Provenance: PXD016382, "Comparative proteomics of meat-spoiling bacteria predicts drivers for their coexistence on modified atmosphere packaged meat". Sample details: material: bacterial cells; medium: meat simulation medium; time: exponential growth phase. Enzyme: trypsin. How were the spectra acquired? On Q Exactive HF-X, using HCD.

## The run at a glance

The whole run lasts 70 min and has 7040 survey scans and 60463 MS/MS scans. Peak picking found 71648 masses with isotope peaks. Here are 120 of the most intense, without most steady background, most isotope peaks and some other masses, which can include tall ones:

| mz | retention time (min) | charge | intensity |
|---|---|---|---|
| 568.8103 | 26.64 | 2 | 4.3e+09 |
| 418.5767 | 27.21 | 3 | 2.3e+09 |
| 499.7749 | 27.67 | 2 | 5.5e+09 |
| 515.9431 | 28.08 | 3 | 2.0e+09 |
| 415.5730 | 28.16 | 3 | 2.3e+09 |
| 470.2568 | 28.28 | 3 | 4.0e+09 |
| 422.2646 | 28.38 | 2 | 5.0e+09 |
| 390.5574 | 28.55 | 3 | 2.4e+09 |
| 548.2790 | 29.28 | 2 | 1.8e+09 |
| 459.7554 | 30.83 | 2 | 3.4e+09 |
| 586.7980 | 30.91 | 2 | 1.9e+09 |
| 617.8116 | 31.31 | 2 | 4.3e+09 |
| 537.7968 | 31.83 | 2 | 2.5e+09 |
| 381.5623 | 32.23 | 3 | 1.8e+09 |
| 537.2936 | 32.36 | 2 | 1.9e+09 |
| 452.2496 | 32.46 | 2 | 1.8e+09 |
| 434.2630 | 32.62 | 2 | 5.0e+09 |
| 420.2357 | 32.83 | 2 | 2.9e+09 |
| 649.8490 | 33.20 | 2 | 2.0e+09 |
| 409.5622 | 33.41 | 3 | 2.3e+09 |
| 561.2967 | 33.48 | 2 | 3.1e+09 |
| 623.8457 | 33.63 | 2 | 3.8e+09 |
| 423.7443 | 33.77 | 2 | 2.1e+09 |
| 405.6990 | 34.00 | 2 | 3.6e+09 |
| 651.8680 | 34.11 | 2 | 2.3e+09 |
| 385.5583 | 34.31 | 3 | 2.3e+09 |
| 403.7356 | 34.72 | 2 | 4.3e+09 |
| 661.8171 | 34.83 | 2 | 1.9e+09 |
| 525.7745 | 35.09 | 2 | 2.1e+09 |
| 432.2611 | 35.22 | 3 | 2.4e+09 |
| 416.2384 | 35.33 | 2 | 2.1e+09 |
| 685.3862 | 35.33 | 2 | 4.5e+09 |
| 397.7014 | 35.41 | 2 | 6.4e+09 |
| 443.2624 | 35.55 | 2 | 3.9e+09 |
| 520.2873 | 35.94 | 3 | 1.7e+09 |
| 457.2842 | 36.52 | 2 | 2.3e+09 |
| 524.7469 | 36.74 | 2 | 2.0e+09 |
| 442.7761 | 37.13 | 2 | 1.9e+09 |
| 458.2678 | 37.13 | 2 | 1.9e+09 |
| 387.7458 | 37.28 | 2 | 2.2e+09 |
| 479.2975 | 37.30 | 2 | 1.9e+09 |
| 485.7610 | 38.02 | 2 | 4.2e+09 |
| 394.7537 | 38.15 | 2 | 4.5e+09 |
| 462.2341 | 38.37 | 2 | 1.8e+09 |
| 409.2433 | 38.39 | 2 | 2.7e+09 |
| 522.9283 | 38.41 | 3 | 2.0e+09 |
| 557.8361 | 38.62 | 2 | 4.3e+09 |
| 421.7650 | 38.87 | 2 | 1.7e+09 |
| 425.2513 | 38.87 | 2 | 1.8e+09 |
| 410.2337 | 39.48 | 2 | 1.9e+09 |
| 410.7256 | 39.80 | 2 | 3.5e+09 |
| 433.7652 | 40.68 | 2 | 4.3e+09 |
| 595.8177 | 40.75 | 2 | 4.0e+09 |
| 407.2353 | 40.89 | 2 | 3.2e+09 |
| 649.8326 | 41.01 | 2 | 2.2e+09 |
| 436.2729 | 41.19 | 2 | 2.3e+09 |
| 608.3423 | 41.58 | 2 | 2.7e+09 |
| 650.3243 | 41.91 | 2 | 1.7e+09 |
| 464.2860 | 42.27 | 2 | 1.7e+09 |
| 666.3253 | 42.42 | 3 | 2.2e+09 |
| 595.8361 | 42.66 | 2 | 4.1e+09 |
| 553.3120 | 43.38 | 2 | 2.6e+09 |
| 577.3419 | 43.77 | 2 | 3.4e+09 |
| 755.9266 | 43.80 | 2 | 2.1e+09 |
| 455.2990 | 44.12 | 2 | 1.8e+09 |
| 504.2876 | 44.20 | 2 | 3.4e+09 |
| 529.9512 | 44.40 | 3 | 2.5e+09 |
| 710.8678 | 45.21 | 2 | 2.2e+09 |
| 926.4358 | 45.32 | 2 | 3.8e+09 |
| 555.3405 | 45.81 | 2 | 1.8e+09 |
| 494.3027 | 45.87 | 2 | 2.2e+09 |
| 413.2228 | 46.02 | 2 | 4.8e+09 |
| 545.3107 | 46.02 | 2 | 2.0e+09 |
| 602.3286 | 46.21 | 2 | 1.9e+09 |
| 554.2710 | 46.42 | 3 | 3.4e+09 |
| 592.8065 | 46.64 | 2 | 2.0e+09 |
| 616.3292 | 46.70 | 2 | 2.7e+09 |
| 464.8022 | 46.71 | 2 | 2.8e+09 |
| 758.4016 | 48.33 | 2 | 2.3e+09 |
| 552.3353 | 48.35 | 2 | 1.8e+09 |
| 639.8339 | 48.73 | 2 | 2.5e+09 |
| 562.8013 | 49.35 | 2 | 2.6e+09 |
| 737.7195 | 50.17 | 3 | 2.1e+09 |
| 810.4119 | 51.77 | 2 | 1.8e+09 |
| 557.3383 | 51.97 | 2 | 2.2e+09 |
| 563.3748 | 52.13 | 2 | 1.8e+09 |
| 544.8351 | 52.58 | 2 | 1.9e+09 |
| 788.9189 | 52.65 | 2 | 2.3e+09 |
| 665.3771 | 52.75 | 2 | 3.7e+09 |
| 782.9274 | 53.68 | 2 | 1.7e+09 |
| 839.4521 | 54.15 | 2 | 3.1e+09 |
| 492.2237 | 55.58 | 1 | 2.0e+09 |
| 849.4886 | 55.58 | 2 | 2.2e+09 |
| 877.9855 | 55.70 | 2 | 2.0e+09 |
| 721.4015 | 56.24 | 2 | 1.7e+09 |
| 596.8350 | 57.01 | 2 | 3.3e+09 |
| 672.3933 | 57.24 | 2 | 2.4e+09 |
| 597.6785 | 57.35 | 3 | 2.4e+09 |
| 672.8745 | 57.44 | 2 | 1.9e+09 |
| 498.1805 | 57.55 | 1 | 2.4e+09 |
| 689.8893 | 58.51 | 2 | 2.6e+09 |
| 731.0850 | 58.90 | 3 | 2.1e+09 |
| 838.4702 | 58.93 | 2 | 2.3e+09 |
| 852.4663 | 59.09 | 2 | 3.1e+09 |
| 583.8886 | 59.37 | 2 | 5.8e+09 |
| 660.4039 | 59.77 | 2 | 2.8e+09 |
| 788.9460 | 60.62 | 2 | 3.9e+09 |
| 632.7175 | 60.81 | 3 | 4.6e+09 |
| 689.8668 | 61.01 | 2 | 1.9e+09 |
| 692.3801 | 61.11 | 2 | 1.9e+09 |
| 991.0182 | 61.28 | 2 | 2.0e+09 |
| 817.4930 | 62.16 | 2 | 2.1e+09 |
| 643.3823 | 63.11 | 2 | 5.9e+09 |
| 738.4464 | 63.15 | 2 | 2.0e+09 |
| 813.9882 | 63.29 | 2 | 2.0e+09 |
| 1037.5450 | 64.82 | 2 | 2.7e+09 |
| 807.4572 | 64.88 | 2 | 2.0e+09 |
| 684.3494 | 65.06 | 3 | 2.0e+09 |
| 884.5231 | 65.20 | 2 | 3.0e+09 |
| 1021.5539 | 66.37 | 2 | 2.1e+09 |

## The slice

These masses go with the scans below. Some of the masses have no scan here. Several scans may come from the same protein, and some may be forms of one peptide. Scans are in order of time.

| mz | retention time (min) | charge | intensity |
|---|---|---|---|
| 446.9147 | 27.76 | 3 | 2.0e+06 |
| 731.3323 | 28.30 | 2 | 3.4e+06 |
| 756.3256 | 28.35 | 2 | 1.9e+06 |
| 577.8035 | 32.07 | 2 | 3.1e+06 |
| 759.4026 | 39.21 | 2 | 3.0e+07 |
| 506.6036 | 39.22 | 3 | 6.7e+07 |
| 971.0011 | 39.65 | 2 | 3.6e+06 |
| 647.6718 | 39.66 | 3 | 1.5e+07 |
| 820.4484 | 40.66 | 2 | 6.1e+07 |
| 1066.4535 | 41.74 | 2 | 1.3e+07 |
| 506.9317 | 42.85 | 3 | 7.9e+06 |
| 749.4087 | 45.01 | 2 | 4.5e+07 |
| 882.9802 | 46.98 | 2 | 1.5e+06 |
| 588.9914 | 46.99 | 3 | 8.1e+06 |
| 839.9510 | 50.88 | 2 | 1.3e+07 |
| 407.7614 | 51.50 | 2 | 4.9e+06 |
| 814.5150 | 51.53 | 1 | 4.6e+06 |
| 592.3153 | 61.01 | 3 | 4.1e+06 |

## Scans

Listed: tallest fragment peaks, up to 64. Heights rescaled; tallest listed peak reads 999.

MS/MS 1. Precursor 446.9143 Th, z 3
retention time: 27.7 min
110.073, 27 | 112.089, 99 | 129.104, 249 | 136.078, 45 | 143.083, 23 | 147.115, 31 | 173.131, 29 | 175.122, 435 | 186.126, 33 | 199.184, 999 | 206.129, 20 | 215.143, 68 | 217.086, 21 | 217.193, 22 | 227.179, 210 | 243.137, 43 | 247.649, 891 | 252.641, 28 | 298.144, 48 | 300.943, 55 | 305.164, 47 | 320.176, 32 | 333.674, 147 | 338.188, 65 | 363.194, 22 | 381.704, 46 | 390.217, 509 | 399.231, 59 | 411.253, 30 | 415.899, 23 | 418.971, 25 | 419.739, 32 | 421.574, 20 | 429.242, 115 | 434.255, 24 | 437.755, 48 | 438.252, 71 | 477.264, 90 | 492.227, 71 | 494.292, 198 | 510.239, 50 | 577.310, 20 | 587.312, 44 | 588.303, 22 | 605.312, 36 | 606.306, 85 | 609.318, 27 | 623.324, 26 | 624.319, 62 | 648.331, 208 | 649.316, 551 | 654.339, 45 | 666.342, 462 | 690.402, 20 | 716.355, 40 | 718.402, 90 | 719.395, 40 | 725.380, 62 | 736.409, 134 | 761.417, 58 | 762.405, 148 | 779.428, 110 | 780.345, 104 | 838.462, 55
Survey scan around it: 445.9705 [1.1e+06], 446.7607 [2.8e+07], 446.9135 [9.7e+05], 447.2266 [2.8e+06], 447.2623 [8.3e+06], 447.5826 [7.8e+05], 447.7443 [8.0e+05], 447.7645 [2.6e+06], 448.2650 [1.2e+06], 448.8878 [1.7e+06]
Peak labels: y1 +R = 175.12, y3 +HV = 411.25, y3^2+ = 206.13, y5 +NE = 654.34, y6 +A = 725.38, y6^2+ = 363.19, y7 +L = 838.46, y7^2+ = 419.74, y10^2+ +DTV = 577.31, b2 +GK = 186.13, imm(H) = 110.07, imm(R-NH3) = 112.09
Call: GKDTVLANEHVR [0.55]

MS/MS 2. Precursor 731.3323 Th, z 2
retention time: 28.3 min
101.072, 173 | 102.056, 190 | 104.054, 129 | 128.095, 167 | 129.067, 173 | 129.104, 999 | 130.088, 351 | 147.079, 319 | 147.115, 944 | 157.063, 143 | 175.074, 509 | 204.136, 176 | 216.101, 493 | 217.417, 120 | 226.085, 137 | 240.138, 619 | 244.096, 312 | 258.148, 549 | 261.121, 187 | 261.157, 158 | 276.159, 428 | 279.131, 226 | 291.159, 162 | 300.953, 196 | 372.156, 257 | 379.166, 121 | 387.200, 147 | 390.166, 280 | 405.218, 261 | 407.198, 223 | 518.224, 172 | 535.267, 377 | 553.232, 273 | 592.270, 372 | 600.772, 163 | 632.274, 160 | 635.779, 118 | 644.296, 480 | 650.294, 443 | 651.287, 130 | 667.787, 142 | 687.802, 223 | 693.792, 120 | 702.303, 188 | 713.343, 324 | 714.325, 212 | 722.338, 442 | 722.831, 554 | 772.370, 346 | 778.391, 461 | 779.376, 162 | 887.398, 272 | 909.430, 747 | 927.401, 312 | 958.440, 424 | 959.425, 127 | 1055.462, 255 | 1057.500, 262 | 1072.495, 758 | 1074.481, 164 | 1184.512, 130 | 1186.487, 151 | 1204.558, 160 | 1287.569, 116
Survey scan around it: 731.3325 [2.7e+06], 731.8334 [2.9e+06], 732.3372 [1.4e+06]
Peak labels: y1 +K = 147.12, y2 +E = 276.16, y3 +M = 407.20, y4 +Q = 535.27, y5 +D = 650.29, y6 +K = 778.39, y7 +M = 909.43, y8 +Y = 1072.50, y9^2+ +Q = 600.77, y10 +S = 1287.57, y10^2+ = 644.30, y11^2+ +S = 687.80, b2 +SS = 175.07, b4 +SQ = 390.17, b5 +Y = 553.23, b8 +MKD = 927.40, b9 +Q = 1055.46, b10 +M = 1186.49, y1-H2O = 129.10, y1-NH3 = 130.09, y2-H2O = 258.15, y4-NH3 = 518.22, y5-H2O = 632.27, y9-NH3^2+ = 592.27, y10-NH3^2+ = 635.78, b2-H2O = 157.06, b3-H2O = 244.10, b4-H2O = 372.16, a2 = 147.08, parent-H2O^2+ = 722.34, parent-NH3^2+ = 722.83, int. SQ = 216.10, int. SQY = 379.17, imm(Q) = 101.07, imm(E) = 102.06, imm(M) = 104.05
Call: SSSQYMKDQMEK [0.99]

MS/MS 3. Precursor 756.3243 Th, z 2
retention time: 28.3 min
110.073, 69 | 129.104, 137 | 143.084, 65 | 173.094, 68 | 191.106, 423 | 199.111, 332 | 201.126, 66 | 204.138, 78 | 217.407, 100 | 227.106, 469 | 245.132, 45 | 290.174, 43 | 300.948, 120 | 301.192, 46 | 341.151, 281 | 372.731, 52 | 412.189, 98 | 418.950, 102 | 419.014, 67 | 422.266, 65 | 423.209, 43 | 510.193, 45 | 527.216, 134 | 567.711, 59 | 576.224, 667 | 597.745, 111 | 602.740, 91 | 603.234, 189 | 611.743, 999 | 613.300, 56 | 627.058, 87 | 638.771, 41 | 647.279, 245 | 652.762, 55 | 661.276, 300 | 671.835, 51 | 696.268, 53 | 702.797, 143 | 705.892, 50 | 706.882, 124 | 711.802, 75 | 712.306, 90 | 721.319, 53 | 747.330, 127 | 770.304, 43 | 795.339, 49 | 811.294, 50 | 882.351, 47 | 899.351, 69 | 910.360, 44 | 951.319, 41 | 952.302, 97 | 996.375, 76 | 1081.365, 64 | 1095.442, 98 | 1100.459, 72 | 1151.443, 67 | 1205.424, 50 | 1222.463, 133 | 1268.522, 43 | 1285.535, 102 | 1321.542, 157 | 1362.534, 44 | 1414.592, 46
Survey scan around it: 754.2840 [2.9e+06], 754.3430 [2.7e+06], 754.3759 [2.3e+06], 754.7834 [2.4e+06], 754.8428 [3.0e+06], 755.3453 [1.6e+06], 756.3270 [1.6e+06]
Peak labels: y2 +TA = 191.11, y3 +V = 290.17, y6 +HDA = 613.30, y10 = 1100.46, y12 +NA = 1285.54, y13 +E = 1414.59, b2 +PE = 227.11, b3 +N = 341.15, b4 +A = 412.19, b5 +D = 527.22, b7 +NE = 770.30, b8 +E = 899.35, b10 +HD = 1151.44, b10^2+ = 576.22, b11 +A = 1222.46, b11^2+ = 611.74, b12 +V = 1321.54, b12^2+ = 661.28, b13^2+ +T = 711.80, y2-H2O = 173.09, y12-NH3 = 1268.52, b5-NH3 = 510.19, b10-NH3^2+ = 567.71, b11-H2O^2+ = 602.74, b11-NH3^2+ = 603.23, b12-NH3^2+ = 652.76, b13-H2O^2+ = 702.80, a2 = 199.11, parent-H2O^2+ = 747.33, int. VT = 201.13, imm(H) = 110.07, b13^2+ isotope = 712.31
Call: PENADNEEHDAVTA [0.99]

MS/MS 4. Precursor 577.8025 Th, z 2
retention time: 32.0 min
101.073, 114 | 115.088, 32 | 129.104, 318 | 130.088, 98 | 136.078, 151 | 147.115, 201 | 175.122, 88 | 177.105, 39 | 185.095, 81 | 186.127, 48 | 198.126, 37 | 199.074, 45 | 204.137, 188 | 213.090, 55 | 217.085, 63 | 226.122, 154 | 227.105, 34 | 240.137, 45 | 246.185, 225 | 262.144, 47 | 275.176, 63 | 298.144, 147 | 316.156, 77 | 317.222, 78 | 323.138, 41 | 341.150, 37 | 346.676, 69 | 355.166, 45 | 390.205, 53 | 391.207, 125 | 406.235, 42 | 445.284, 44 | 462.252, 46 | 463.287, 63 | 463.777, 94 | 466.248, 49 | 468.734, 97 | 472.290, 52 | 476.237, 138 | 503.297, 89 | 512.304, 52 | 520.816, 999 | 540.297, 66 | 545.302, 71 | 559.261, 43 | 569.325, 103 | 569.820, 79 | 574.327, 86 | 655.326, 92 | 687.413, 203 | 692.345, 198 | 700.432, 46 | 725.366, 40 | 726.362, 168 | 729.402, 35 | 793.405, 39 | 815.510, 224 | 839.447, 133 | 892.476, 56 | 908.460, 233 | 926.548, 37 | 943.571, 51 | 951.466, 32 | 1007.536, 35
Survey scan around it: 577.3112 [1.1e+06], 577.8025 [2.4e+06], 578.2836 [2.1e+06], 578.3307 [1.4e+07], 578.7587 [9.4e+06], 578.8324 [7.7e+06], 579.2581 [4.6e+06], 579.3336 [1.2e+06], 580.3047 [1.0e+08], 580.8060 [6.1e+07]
Peak labels: y1 +R = 175.12, y4 +EHV = 540.30, y5 +N[Deamidated] = 655.33, y6 +A = 726.36, y7 +L = 839.45, b2 +DT = 217.09, b3 +V = 316.16, b2-H2O = 199.07, b3-H2O = 298.14
Call: DTVLAN[Deamidated]EHVR [0.90]

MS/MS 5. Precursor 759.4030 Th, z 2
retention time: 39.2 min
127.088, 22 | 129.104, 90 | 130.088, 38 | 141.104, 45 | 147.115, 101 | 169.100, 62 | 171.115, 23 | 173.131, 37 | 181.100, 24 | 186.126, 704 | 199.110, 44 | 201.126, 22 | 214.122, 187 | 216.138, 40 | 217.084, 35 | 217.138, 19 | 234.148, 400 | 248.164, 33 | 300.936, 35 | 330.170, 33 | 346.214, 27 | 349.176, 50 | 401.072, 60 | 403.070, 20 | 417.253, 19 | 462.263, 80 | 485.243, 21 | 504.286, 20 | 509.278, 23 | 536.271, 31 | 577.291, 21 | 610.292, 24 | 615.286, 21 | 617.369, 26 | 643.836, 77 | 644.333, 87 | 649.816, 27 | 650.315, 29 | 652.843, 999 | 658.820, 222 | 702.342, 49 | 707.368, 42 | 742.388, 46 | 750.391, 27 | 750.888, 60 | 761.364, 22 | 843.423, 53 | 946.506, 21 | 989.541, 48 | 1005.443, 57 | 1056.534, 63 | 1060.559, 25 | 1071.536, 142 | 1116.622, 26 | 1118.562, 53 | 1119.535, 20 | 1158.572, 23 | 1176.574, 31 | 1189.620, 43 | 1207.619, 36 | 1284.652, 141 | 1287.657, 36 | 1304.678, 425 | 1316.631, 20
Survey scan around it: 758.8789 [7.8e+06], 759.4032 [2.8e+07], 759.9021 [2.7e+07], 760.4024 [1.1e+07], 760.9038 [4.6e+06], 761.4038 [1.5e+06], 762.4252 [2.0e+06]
Peak labels: y1 +K = 147.12, y2 +S = 234.15, y3 +D = 349.18, y4 +L = 462.26, y5 +D = 577.29, y8 +NRV = 946.51, y9 +N = 1060.56, y10 +F = 1207.62, y11 +P = 1304.68, y11^2+ = 652.84, b2 +NV = 214.12, b9 = 1056.53, b11 +LD = 1284.65, y1-H2O = 129.10, y1-NH3 = 130.09, y2-H2O = 216.14, y6-NH3^2+ = 330.17, y10-H2O = 1189.62, y11-NH3 = 1287.66, y11-H2O^2+ = 643.84, y11-NH3^2+ = 644.33, a2 = 186.13, parent-H2O^2+ = 750.39, parent-NH3^2+ = 750.89
Call: NVPFNNRVDLDSK [0.99]
Another precursor seems to contribute: LSPTIDEHDFNTK/2 at m/z 758.88, with b2 = 201.13, y2 = 248.16, y4 = 509.28, y6 = 761.36, y8 = 1005.44, y11 = 1316.63

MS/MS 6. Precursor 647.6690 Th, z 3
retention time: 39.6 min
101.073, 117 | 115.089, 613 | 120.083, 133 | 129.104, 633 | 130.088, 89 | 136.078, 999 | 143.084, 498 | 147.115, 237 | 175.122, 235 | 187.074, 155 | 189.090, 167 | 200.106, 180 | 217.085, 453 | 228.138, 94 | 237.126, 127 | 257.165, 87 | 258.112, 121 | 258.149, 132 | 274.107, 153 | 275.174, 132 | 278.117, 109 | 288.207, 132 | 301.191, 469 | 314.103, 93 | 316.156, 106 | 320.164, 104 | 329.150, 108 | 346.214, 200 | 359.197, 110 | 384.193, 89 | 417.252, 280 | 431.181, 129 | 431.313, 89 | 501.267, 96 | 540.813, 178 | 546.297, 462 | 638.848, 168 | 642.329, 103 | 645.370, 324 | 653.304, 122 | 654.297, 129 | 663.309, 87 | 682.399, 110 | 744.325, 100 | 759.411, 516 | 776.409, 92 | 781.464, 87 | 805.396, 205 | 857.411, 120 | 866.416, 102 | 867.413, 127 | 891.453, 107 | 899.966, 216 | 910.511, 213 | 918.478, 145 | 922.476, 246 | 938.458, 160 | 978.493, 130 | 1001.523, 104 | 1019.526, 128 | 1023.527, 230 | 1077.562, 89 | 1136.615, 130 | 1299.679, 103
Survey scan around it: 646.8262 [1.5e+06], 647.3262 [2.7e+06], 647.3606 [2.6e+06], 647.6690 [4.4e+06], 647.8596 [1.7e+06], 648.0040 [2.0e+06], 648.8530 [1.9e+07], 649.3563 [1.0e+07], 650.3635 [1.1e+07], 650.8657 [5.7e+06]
Peak labels: y1 +K = 147.12, y2 +Q = 275.17, y3 +A = 346.21, y4 +A = 417.25, y5 +E = 546.30, y6 +V = 645.37, y7 +N = 759.41, y8 +Y = 922.48, y9 +T = 1023.53, y10 +L = 1136.62, y11 +Y = 1299.68, y16^2+ = 899.97, b2 +AA = 143.08, b3 +G = 200.11, b4 +E = 329.15, b7 +ANK = 642.33, b8 +Y = 805.40, b9 +L = 918.48, b10 +T = 1019.53, y1-H2O = 129.10, y1-NH3 = 130.09, y2-H2O = 257.17, y2-NH3 = 258.15, y16-NH3^2+ = 891.45, b10-H2O = 1001.52, b10-H2O^2+ = 501.27, a2 = 115.09, int. GE = 187.07, int. AGE = 258.11, int. YN = 278.12, imm(Q) = 101.07, imm(Y) = 136.08
Call: AAGEANKYLTYNVEAAQK [0.99]

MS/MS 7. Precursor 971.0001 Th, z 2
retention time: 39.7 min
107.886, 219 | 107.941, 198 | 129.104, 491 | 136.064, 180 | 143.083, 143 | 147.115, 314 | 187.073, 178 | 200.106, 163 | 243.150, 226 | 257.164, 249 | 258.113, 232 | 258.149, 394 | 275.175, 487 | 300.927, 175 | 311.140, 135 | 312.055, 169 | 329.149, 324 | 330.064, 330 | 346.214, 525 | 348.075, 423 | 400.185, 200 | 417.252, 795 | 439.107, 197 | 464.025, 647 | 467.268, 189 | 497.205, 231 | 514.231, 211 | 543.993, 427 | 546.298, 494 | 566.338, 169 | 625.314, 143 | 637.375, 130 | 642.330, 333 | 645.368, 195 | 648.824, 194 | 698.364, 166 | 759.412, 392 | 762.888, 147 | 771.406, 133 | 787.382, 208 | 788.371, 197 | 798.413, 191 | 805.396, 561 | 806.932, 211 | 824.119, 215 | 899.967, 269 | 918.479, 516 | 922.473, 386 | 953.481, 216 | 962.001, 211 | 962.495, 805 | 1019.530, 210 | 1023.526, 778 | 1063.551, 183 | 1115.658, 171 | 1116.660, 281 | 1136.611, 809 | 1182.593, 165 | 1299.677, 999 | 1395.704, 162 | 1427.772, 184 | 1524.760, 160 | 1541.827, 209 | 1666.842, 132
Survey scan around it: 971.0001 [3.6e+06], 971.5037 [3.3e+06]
Same neutral mass as scan 6, at another charge and at about the same time. The peaks in common include scan 6's y5, y6, y7, y8, y9, y10, y11 and y16^2+.
Peak labels: y1 +K = 147.12, y2 +Q = 275.18, y3 +A = 346.21, y4 +A = 417.25, y5 +E = 546.30, y6 +V = 645.37, y7 +N = 759.41, y8 +Y = 922.47, y9 +T = 1023.53, y10 +L = 1136.61, y11 +Y = 1299.68, y12 +K = 1427.77, y13 +N = 1541.83, y13^2+ = 771.41, y14^2+ +A = 806.93, y16^2+ +GE = 899.97, b2 +AA = 143.08, b3 +G = 200.11, b4 +E = 329.15, b5 +A = 400.19, b6 +N = 514.23, b7 +K = 642.33, b8 +Y = 805.40, b9 +L = 918.48, b10 +T = 1019.53, b11 +Y = 1182.59, b12^2+ +N = 648.82, b13 +V = 1395.70, b13^2+ = 698.36, b14 +E = 1524.76, b14^2+ = 762.89, b16 +AA = 1666.84, y1-H2O = 129.10, y2-H2O = 257.16, y2-NH3 = 258.15, y14-NH3^2+ = 798.41, b4-H2O = 311.14, b6-NH3 = 497.21, b8-H2O = 787.38, b8-NH3 = 788.37, parent-H2O^2+ = 962.00, parent-NH3^2+ = 962.50, int. GE = 187.07, int. NK = 243.15, int. AGE = 258.11
Call: AAGEANKYLTYNVEAAQK [0.99]

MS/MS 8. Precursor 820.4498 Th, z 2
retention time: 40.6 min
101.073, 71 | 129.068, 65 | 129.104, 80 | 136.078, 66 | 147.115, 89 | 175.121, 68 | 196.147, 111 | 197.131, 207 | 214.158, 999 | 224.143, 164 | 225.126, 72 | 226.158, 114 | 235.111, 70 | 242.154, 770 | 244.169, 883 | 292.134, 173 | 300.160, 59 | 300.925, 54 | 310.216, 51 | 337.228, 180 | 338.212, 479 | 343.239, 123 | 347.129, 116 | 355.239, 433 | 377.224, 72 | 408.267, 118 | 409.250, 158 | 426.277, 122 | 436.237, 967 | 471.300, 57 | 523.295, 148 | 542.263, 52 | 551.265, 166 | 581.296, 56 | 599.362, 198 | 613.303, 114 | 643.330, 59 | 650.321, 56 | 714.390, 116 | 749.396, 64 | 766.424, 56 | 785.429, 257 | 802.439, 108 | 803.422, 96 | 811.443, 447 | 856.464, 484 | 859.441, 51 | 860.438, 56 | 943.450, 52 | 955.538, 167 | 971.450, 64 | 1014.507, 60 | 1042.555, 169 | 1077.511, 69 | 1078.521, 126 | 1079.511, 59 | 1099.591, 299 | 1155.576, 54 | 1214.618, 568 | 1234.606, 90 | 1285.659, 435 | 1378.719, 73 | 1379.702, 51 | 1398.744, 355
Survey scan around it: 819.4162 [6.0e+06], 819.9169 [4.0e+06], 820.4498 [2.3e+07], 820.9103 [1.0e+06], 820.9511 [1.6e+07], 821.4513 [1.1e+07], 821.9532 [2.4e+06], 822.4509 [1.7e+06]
Peak labels: y1 +K = 147.12, y2 +P = 244.17, y3 +V = 343.24, y4 +Q = 471.30, y5 +Q = 599.36, y6 +D = 714.39, y7 +A = 785.43, y8 +A = 856.46, y9 +V = 955.54, y11 +GS = 1099.59, y12 +N[Deamidated] = 1214.62, y13 +A = 1285.66, y13^2+ = 643.33, y14 +L = 1398.74, b2 +QI = 242.15, b3 +L = 355.24, b4 +A = 426.28, y1-H2O = 129.10, y2-H2O = 226.16, b2-H2O = 224.14, b2-NH3 = 225.13, b3-H2O = 337.23, b3-NH3 = 338.21, b4-H2O = 408.27, b4-NH3 = 409.25, b5-H2O = 523.30, b6-NH3 = 581.30, b8-H2O = 766.42, b14-H2O = 1378.72, b14-NH3 = 1379.70, a1 = 101.07, a2 = 214.16, parent-H2O^2+ = 811.44, int. VP = 197.13, int. LAN[Deamidated] = 300.16
Call: QILAN[Deamidated]GSVAADQQVPK [0.99]

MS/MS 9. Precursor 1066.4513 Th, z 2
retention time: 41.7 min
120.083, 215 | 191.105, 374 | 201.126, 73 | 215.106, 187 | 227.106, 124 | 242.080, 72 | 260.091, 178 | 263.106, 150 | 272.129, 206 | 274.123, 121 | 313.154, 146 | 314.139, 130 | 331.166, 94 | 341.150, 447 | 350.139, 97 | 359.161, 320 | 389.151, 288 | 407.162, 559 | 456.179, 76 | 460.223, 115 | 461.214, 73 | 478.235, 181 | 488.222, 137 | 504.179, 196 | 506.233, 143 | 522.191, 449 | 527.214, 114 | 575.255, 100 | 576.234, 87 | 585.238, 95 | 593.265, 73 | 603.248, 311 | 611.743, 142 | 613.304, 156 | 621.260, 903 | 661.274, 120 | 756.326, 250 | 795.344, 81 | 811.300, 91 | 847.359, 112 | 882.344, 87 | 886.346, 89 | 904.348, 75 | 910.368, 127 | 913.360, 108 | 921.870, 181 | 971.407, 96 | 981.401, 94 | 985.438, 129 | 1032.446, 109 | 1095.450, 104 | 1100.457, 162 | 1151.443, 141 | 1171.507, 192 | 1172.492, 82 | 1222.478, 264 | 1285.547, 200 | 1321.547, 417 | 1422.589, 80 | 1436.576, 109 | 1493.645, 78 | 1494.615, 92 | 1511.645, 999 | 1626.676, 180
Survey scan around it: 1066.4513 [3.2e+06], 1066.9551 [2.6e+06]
Relative to scan 3, the neutral mass is about 620.25 Da heavier. The peaks in common include scan 3's y2, y6, y10 and y12. Moved by the same mass, divided by the ion's charge: that scan's b2 to 847.36 (b8 here), b4 to 1032.45 (b10 here), b10^2+ to 886.35 (b16^2+ here), b11^2+ to 921.87 (b17^2+ here), b12^2+ to 971.41 (b18^2+ here).
Peak labels: y2 +TA = 191.11, y6 = 613.30, y9 +NEE = 985.44, y10 +D = 1100.46, y11 +A = 1171.51, y12 +N = 1285.55, y14 +PE = 1511.65, y14^2+ = 756.33, y15 +D = 1626.68, b2 +VD = 215.11, b3 +G = 272.13, b4 +S = 359.16, b5 +F = 506.23, b6 +D = 621.26, b8 +PE = 847.36, b10 +NA = 1032.45, b16^2+ = 886.35, b17^2+ +A = 921.87, b18^2+ +V = 971.41, y14-H2O = 1493.65, y14-NH3 = 1494.62, b4-H2O = 341.15, b5-H2O = 488.22, b6-H2O = 603.25, b17-NH3^2+ = 913.36, a4 = 331.17, a5 = 478.24, a6 = 593.27, int. VT = 201.13, int. PE = 227.11, int. DGS-H2O = 242.08, int. DGS = 260.09, int. FD = 263.11, int. SFD = 350.14, int. DGSF = 407.16, int. DPEN = 456.18, int. PENAD = 527.21, imm(F) = 120.08
Call: VDGSFDPENADNEEHDAVTA [0.99]

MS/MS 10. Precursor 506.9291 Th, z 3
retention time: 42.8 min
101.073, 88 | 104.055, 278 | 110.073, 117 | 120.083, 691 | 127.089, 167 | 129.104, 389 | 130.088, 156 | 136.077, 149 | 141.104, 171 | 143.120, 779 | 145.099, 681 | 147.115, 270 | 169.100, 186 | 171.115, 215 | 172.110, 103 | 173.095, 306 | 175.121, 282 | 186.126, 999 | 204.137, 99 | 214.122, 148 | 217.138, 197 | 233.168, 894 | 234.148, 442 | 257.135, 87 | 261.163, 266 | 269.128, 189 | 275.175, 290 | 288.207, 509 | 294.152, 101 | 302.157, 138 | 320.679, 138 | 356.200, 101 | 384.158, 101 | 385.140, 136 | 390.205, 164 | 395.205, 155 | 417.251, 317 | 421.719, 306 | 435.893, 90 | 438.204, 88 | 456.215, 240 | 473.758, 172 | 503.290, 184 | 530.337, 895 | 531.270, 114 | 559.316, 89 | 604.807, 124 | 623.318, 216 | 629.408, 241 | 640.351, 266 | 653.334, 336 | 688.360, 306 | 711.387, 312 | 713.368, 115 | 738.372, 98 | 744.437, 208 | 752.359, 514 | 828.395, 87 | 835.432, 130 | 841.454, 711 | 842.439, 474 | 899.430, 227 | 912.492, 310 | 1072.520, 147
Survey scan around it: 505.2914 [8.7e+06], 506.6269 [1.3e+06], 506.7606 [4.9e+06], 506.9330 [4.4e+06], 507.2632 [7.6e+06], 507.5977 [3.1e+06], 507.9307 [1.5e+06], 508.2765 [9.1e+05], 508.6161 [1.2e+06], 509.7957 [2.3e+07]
Relative to scan 5, the neutral mass is about 0.97 Da heavier. Shared peaks include that scan's b2, y1 and y2. Moved by the same mass, divided by the ion's charge: that scan's y11^2+ to 653.33.
Peak labels: y1 +K = 147.12, y2 +S = 234.15, y8^2+ = 473.76, y9^2+ +N[Deamidated] = 531.27, y10^2+ +F = 604.81, y11^2+ +P = 653.33, y11^3+ = 435.89, b2 +NV = 214.12, y1-H2O = 129.10, y1-NH3 = 130.09, b3-NH3 = 294.15, a2 = 186.13, imm(F) = 120.08
Call: NVPFN[Deamidated]NRVDLDSK [0.80]; or NVPFNN[Deamidated]RVDLDSK [0.10]
The fragments leave the site open.

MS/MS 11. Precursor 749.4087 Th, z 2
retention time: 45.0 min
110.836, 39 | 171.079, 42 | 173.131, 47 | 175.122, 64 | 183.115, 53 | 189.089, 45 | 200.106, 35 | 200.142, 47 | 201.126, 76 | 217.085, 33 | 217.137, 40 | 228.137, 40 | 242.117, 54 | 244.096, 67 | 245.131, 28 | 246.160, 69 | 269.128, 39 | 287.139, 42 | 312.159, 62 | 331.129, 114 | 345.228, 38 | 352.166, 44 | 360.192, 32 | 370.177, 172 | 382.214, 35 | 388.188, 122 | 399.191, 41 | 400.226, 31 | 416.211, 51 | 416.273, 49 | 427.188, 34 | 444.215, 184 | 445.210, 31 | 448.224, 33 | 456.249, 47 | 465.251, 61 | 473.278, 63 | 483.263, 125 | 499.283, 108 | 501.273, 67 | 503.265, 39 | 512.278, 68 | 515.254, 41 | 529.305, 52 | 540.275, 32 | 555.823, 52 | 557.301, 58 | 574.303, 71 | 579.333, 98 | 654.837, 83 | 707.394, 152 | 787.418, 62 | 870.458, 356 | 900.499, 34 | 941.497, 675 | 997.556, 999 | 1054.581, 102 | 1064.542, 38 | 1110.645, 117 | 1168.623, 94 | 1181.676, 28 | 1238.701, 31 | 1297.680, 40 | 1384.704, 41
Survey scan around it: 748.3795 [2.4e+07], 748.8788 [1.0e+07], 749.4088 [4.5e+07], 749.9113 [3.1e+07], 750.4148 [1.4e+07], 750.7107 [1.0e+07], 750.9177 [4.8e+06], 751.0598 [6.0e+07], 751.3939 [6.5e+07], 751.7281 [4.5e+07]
Peak labels: y1 +R = 175.12, y4 +AQE = 503.27, y5 +A = 574.30, y7 +NV = 787.42, y8 +L = 900.50, y9 +P = 997.56, y9^2+ = 499.28, y10 +L = 1110.65, y10^2+ = 555.82, y11 +A = 1181.68, y12 +G = 1238.70, b2 +TS = 189.09, b5 +AGA = 388.19, b6 +L = 501.27, y2-NH3 = 287.14, b2-H2O = 171.08, b3-H2O = 242.12, b5-H2O = 370.18, b6-H2O = 483.26, a5 = 360.19, a6 = 473.28, int. AGA = 200.11
Call: TSAGALPLNVAAQER [0.90]
Another precursor seems to contribute: ISENIAYQYAVAR/2 at m/z 749.40, with b2 = 201.13, y2 = 246.16, y3 = 345.23, b4 = 444.22, b5 = 557.30, y5 = 579.33, y6 = 707.39, y7 = 870.46, y8 = 941.50, y9 = 1054.58, y10 = 1168.62, y12 = 1384.70

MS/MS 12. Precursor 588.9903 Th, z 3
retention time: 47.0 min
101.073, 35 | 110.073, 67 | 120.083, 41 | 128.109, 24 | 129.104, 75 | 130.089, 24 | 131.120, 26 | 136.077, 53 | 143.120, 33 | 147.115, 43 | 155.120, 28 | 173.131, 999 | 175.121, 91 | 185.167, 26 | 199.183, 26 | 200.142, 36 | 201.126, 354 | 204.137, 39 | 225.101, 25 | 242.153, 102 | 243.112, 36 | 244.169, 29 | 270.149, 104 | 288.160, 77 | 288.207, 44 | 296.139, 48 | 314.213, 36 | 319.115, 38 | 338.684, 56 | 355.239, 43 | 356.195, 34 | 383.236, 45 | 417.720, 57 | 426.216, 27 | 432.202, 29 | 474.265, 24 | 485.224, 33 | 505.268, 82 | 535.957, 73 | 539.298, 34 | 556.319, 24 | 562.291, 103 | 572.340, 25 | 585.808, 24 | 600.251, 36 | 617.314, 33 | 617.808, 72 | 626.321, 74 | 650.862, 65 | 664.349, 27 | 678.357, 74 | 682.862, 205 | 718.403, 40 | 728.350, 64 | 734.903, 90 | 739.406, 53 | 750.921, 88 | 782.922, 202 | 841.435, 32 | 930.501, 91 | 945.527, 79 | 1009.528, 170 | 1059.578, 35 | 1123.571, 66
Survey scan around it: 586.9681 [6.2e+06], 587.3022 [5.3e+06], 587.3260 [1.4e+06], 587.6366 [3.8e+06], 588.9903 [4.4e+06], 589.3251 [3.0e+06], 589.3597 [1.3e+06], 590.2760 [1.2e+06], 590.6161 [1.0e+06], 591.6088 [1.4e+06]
Peak labels: y1 +R = 175.12, y3 +M[Oxidation]Y = 485.22, y4 +D = 600.25, y5 +K = 728.35, y6 +I = 841.44, y8 +PA = 1009.53, y8^2+ = 505.27, y9 +N = 1123.57, y9^2+ = 562.29, y10^2+ +Q = 626.32, y11^2+ +L = 682.86, y12^2+ +I = 739.41, y13^2+ +S = 782.92, b2 +SL = 201.13, b3 +S = 288.16, y5-CH4SO = 664.35, y8-CH4SO = 945.53, y9-CH4SO = 1059.58, y10-H2O^2+ = 617.31, y10-NH3^2+ = 617.81, y11-CH4SO^2+ = 650.86, y13-CH4SO^2+ = 750.92, b3-H2O = 270.15, b4-H2O = 383.24, a2 = 173.13, int. LQ = 242.15, int. QN = 243.11, int. LSI = 314.21, int. ILQ = 355.24, imm(Q) = 101.07, imm(Y) = 136.08
Call: SLSILQNPAIKDM[Oxidation]YR [0.99]

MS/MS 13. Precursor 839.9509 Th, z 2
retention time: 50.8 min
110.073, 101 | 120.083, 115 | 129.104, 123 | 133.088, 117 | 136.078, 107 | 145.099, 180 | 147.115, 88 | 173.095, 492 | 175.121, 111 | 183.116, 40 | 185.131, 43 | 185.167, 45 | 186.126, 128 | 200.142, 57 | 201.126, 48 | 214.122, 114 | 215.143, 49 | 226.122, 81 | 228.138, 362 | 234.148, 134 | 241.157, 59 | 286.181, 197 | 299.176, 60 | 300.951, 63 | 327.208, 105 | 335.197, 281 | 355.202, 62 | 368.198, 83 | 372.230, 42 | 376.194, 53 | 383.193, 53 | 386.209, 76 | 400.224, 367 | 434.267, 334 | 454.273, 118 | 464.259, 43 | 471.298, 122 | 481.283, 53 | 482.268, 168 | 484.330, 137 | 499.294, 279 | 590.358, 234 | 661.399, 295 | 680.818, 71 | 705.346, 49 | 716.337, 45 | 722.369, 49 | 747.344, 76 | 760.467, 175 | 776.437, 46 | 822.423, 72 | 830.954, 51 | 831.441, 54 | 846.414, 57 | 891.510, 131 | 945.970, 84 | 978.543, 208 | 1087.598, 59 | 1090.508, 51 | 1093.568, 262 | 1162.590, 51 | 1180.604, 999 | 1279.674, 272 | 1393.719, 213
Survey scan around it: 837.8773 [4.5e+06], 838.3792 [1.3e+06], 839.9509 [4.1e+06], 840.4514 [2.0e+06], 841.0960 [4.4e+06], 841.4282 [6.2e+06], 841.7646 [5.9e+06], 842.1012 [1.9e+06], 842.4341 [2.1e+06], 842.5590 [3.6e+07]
Peak labels: y1 +K = 147.12, y2 +S = 234.15, y3 +T = 335.20, y4 +V = 434.27, y6 +GV = 590.36, y7 +A = 661.40, y8 +V = 760.47, y9 +M = 891.51, y10 +S = 978.54, y11 +D = 1093.57, y12 +S = 1180.60, y13 +V = 1279.67, y14 +N = 1393.72, b2 +TA = 173.10, b3 +L = 286.18, b4 +N = 400.22, b5 +V = 499.29, y1-H2O = 129.10, y12-H2O = 1162.59, b5-H2O = 481.28, b5-NH3 = 482.27, a2 = 145.10, a4 = 372.23, a5 = 471.30, parent-NH3^2+ = 831.44, int. VT-H2O = 183.12, int. AL = 185.13, int. NV-CO = 186.13, int. LN-CO = 200.14, int. VT = 201.13, int. NV = 214.12, int. LN = 228.14, int. ALN = 299.18, int. LNV = 327.21
Call: TALNVSDSMVAGVVTSK [0.99]

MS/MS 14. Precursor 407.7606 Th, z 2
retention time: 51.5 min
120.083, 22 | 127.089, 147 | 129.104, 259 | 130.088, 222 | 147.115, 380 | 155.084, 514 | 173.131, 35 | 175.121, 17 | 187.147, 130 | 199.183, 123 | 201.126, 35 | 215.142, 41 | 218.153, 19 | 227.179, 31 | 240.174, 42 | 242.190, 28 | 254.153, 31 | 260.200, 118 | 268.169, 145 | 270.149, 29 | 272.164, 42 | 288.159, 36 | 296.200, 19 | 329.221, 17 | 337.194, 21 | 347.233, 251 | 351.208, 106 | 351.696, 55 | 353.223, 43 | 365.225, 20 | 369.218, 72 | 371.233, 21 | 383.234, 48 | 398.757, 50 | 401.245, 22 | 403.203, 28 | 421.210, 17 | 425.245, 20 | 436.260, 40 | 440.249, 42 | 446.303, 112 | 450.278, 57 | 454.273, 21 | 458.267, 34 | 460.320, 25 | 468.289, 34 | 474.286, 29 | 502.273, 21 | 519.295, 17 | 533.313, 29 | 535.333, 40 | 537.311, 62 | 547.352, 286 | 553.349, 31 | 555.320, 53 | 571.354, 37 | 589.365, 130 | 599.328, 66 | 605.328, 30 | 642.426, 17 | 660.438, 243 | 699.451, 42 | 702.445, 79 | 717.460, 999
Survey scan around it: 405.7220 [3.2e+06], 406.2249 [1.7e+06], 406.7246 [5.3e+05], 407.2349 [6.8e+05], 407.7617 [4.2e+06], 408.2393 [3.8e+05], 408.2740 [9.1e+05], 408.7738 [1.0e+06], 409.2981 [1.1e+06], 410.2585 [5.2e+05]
Peak labels: y1 +K = 147.12, y2 +L = 260.20, y3 +S = 347.23, y4 +V = 446.30, y5 +T = 547.35, y6 +L = 660.44, y7 +G = 717.46, b2 +PG = 155.08, b3 +L = 268.17, b4 +T = 369.22, b5 +V = 468.29, b6 +S = 555.32, y1-H2O = 129.10, y1-NH3 = 130.09, y2-H2O = 242.19, y3-H2O = 329.22, y4-NH3^2+ = 215.14, y6-H2O = 642.43, y7-H2O = 699.45, b4-H2O = 351.21, b5-H2O = 450.28, b6-H2O = 537.31, a2 = 127.09, a3 = 240.17, parent-H2O^2+ = 398.76, int. TV-CO = 173.13, int. TV = 201.13, int. GLT-H2O = 254.15, int. TVS-H2O = 270.15, int. GLT = 272.16, int. TVS = 288.16, int. GLTV = 371.23, int. LTVS = 401.25
Call: PGLTVSLK [0.99]

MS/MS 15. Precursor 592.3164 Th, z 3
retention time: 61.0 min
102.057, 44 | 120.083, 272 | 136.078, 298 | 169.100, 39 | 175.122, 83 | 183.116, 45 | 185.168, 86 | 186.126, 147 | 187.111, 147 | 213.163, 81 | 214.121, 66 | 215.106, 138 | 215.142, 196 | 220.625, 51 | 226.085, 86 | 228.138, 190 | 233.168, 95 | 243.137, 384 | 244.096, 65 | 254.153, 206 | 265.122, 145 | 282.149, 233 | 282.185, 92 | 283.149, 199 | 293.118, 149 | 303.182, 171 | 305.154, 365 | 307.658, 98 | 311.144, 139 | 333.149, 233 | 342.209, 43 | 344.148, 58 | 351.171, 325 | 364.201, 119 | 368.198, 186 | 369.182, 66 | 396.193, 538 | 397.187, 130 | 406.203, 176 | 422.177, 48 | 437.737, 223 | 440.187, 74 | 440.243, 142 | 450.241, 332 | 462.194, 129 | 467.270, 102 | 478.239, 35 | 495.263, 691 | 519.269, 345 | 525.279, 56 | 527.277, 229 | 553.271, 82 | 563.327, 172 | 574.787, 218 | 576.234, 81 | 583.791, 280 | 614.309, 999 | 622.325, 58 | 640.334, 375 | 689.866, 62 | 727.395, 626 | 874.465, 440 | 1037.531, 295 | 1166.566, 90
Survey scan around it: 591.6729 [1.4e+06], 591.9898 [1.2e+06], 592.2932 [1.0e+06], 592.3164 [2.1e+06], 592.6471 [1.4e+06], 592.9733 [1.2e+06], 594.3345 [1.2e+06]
Peak labels: no ion series assigned
Call: no reliable match

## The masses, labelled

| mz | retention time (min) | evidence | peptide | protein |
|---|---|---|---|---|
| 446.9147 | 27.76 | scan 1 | GKDTVLANEHVR (uncertain) | oppA, if the peptide is right |
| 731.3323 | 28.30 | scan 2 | SSSQYMKDQMEK | oppA |
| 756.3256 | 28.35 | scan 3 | PENADNEEHDAVTA | tcyP |
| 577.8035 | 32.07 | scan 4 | DTVLAN[Deamidated]EHVR | oppA |
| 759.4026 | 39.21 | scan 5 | NVPFNNRVDLDSK | oppA |
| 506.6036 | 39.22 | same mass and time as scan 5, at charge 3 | NVPFNNRVDLDSK | oppA |
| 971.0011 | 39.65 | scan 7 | AAGEANKYLTYNVEAAQK | oppA |
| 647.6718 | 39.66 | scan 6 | AAGEANKYLTYNVEAAQK | oppA |
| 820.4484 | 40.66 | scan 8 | QILAN[Deamidated]GSVAADQQVPK | oppA |
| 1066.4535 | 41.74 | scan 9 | VDGSFDPENADNEEHDAVTA | tcyP |
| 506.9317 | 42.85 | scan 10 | NVPFN[Deamidated]NRVDLDSK (site uncertain) | oppA |
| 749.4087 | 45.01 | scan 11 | TSAGALPLNVAAQER | tcyP |
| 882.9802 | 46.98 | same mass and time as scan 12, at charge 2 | SLSILQNPAIKDM[Oxidation]YR | oppA |
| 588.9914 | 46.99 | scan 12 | SLSILQNPAIKDM[Oxidation]YR | oppA |
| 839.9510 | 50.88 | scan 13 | TALNVSDSMVAGVVTSK | tcyP |
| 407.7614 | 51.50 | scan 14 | PGLTVSLK | oppA |
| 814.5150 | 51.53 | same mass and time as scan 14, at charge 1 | PGLTVSLK | oppA |
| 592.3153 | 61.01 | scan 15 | unknown | - |

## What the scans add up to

- Scans 2, 4, 5, 6, 7, 8, 10, 12 and 14: 7 peptides of Peptide ABC transporter substrate-binding protein (oppA, A0A1D2KMJ9). These scans cover residues 310-319, 334-349, 364-381, 408-419, 422-442 and 525-539 of its 554 residues. Scan 1 may belong here too.
- Scans 3, 9, 11 and 13: 4 peptides of L-cystine uptake protein TcyP (tcyP, A0A1D2LA13). These scans cover residues 307-321 and 424-460 of its 460 residues.